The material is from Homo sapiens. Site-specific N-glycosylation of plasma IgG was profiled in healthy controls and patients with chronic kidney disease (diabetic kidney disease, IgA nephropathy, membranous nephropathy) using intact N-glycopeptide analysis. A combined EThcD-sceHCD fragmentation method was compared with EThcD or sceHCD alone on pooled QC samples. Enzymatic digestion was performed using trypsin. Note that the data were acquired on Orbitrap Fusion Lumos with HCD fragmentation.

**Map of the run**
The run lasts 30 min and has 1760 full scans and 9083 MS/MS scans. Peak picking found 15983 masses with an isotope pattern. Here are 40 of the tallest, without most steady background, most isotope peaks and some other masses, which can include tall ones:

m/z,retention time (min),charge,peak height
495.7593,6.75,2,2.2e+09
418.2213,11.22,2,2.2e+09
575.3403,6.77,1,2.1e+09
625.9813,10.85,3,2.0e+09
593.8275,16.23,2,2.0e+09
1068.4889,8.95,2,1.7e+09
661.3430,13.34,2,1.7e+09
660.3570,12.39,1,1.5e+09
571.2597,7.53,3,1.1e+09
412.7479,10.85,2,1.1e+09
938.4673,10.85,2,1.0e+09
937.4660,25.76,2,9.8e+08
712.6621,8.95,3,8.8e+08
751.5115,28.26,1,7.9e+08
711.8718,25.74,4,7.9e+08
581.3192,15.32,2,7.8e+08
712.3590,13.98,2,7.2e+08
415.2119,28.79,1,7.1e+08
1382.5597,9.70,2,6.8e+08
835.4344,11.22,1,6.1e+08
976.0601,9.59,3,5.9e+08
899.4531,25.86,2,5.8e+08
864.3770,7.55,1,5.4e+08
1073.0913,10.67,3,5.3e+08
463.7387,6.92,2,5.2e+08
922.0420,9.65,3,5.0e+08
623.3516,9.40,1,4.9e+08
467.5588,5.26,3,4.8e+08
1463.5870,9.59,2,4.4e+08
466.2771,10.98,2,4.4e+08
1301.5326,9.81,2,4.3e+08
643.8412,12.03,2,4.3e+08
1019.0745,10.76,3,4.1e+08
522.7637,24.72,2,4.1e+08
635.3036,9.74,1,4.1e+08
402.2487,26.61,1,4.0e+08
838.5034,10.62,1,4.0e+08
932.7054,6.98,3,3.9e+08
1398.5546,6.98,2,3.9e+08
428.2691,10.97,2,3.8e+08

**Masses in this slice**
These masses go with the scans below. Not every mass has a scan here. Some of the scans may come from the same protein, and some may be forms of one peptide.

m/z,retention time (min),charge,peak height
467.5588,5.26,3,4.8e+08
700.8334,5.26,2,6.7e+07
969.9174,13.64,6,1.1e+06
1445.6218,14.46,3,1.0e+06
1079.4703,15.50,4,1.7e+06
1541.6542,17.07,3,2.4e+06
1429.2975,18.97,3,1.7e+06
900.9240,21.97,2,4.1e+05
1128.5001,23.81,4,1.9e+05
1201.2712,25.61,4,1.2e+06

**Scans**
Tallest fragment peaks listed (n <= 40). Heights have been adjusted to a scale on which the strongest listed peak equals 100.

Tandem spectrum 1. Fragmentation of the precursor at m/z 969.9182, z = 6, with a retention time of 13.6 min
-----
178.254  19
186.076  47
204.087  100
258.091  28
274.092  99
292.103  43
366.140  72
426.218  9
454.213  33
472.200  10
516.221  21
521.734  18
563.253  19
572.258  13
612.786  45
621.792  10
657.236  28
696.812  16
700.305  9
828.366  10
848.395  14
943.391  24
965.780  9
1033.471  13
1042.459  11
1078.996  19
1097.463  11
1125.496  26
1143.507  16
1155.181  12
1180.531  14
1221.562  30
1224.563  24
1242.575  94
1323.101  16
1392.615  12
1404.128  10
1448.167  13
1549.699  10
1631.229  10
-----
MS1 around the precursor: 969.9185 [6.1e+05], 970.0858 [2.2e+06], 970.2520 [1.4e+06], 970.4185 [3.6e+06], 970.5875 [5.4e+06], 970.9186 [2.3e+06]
Rank 1: no confident match

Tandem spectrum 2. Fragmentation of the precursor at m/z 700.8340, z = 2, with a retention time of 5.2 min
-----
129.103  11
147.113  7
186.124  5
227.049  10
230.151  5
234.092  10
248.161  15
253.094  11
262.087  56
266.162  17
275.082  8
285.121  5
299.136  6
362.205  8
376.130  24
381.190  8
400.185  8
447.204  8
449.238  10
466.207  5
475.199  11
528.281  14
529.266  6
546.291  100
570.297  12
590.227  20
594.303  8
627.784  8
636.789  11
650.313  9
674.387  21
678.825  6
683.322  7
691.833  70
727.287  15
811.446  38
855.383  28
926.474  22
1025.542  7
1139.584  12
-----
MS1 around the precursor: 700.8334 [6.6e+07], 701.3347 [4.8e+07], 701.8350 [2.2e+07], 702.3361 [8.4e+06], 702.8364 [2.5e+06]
Rank 1: TC(cam)NVDHKPSNTK (prob. 0.99)
Source protein: Immunoglobulin heavy constant gamma 2 (IGHG2, P01859) (or a close relative)
Fragment assignments: y1 147.113, y2 248.161, y3 362.205, y4 449.238, y5 546.291, y6 674.387, y7 811.446, y8 926.474, y9 1025.542, y10 1139.584, y10²⁺ 570.297, y11²⁺ 650.313, b2 262.087, b3 376.130, b4 475.199, b5 590.227, b6 727.287, b7 855.383, b11²⁺ 627.784, y1-H2O 129.103, y2-H2O 230.151, y5-H2O 528.281, y5-NH3 529.266, a2 234.092, a4 447.204, precursor-H2O²⁺ 691.833, internal-DH 253.094, internal-HK 266.162, internal-C(cam)N 275.082, internal-PSN 299.136, internal-DHK 381.190, internal-PSNT 400.185, internal-NVDH 466.207

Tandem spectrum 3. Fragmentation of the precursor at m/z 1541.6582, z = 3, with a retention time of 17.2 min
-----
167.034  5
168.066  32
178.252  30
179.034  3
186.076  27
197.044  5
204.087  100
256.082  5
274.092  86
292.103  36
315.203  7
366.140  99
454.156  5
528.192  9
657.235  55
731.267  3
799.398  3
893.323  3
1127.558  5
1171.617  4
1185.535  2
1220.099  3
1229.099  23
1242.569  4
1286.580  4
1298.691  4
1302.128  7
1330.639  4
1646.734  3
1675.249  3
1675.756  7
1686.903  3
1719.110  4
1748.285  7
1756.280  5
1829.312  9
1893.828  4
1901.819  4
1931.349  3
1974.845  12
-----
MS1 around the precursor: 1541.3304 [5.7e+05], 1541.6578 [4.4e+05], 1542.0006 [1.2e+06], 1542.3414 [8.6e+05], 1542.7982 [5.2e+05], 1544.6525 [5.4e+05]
Rank 1: unknown

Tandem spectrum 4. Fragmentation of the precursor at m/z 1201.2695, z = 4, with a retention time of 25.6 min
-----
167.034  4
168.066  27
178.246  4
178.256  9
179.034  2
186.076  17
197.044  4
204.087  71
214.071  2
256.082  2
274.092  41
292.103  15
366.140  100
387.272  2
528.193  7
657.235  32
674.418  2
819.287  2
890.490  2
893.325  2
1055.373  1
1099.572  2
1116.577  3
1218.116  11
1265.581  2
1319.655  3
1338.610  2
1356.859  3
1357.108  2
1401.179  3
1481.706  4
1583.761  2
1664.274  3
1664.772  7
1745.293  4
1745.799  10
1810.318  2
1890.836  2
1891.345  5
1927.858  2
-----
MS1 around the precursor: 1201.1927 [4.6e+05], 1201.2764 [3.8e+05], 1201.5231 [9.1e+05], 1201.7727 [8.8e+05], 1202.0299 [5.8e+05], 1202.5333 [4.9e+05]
Rank 1: LDAPTNLQFVN(HexNAc5Hex6NeuAc2)ETDSTVLVR (prob. 0.90)
Source protein: Fibronectin (FN1, P02751)
Fragment assignments: y3 387.272, y6 674.418, y8 890.490, b10 1099.572, HexNAc-2H2O oxonium 168.066, HexNAc-H2O oxonium 186.076, HexNAc oxonium 204.087, NeuAc-H2O oxonium 274.092, NeuAc oxonium 292.103, HexHexNAc oxonium 366.140, Hex2HexNAc oxonium 528.193, HexHexNAcNeuAc oxonium 657.235, Y0²⁺ 1116.577, Y1²⁺ 1218.116, Y2²⁺ 1319.655, Y4²⁺ 1481.706

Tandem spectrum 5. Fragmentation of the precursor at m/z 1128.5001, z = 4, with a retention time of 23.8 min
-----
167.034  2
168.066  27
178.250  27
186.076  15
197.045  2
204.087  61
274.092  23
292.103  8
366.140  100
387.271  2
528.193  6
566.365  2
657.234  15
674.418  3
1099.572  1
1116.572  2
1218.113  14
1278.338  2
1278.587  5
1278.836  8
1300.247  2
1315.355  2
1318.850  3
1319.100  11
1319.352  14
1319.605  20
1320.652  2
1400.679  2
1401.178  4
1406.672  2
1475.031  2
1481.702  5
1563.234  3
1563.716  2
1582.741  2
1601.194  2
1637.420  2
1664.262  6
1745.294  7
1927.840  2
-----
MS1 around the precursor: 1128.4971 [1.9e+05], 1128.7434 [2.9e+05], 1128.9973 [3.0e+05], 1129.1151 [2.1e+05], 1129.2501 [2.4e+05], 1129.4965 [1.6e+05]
Rank 1: none found

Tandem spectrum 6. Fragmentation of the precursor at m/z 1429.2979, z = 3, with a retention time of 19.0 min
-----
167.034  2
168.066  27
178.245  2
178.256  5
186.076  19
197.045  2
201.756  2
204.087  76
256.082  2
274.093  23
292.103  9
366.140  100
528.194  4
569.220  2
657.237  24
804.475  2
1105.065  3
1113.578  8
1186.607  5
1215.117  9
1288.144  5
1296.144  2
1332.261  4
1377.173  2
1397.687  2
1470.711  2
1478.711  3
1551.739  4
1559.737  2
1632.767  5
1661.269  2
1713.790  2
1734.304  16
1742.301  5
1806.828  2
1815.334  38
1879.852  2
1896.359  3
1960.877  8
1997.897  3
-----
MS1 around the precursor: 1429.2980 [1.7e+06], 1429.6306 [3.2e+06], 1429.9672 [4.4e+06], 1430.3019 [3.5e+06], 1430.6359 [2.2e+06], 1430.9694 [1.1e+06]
Rank 1: none found

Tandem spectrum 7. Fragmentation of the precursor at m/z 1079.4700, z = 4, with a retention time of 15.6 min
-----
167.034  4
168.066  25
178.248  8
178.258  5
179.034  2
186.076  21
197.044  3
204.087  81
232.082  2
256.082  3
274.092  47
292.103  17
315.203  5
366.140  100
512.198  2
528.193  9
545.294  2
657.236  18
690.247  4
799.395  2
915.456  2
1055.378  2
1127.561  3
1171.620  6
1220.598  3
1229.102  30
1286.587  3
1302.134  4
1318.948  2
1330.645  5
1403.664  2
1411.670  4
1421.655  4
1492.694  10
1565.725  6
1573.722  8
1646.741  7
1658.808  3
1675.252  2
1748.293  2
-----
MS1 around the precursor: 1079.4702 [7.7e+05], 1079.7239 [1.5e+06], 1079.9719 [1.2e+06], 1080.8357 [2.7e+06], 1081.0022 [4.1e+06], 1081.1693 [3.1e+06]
Rank 1: none found

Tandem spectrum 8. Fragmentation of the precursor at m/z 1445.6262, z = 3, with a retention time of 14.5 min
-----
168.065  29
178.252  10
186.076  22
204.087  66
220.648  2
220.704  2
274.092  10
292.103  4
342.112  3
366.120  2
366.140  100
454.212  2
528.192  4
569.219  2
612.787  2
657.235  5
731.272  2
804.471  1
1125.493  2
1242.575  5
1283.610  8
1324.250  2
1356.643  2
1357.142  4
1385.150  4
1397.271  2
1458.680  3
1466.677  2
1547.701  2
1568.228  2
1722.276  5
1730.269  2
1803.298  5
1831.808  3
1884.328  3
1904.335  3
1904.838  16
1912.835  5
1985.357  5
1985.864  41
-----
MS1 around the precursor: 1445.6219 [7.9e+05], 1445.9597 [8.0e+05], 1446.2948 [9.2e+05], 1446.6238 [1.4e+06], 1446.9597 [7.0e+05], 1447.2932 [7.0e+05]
Rank 1: no peptide assigned

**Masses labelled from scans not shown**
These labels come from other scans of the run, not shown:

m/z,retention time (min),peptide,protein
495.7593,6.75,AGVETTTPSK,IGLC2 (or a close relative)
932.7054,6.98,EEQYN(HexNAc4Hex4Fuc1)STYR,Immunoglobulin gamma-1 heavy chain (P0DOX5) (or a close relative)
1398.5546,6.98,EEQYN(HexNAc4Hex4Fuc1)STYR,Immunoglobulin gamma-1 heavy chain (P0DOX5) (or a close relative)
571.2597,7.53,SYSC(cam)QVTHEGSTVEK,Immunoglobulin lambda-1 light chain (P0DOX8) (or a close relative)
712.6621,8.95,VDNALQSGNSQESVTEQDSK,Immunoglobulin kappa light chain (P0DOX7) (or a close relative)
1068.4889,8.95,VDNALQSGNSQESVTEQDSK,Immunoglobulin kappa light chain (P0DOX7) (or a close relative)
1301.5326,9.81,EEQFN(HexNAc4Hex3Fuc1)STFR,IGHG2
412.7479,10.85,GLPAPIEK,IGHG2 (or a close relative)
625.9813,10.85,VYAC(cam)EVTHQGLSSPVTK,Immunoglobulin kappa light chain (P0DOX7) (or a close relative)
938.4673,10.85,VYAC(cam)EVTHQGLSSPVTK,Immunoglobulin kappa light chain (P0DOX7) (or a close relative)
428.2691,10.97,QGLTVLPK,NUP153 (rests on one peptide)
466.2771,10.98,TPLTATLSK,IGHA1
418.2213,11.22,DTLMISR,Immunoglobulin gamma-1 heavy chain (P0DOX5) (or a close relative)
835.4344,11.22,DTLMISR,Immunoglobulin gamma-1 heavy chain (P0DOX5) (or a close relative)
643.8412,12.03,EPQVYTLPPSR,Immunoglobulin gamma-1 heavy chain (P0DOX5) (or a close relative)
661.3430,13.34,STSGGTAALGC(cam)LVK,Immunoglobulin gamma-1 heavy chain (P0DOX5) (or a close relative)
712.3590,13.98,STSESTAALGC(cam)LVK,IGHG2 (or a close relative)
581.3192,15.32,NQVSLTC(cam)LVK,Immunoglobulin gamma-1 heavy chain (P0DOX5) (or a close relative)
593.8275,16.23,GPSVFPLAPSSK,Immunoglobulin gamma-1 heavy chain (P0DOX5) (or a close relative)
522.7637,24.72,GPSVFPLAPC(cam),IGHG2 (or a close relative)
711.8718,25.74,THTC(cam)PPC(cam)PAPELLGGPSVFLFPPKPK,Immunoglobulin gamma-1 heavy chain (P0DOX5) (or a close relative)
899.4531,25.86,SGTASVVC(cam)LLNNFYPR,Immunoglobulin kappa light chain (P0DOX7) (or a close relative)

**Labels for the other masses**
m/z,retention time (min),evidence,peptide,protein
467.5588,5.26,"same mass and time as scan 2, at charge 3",TC(cam)NVDHKPSNTK,IGHG2 (or a close relative)
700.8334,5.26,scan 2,TC(cam)NVDHKPSNTK,IGHG2 (or a close relative)
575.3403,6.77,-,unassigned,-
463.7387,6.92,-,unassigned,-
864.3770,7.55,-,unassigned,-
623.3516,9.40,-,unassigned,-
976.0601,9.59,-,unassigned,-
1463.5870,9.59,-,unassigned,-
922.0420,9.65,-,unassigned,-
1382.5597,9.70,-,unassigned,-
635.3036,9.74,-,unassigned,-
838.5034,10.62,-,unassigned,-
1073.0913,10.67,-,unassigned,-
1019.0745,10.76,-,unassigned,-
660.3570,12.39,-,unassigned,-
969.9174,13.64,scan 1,unassigned,-
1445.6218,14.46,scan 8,unassigned,-
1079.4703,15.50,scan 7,unassigned,-
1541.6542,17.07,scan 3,unassigned,-
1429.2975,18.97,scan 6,unassigned,-
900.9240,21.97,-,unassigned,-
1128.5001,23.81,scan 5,unassigned,-
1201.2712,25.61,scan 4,LDAPTNLQFVN(HexNAc5Hex6NeuAc2)ETDSTVLVR,FN1
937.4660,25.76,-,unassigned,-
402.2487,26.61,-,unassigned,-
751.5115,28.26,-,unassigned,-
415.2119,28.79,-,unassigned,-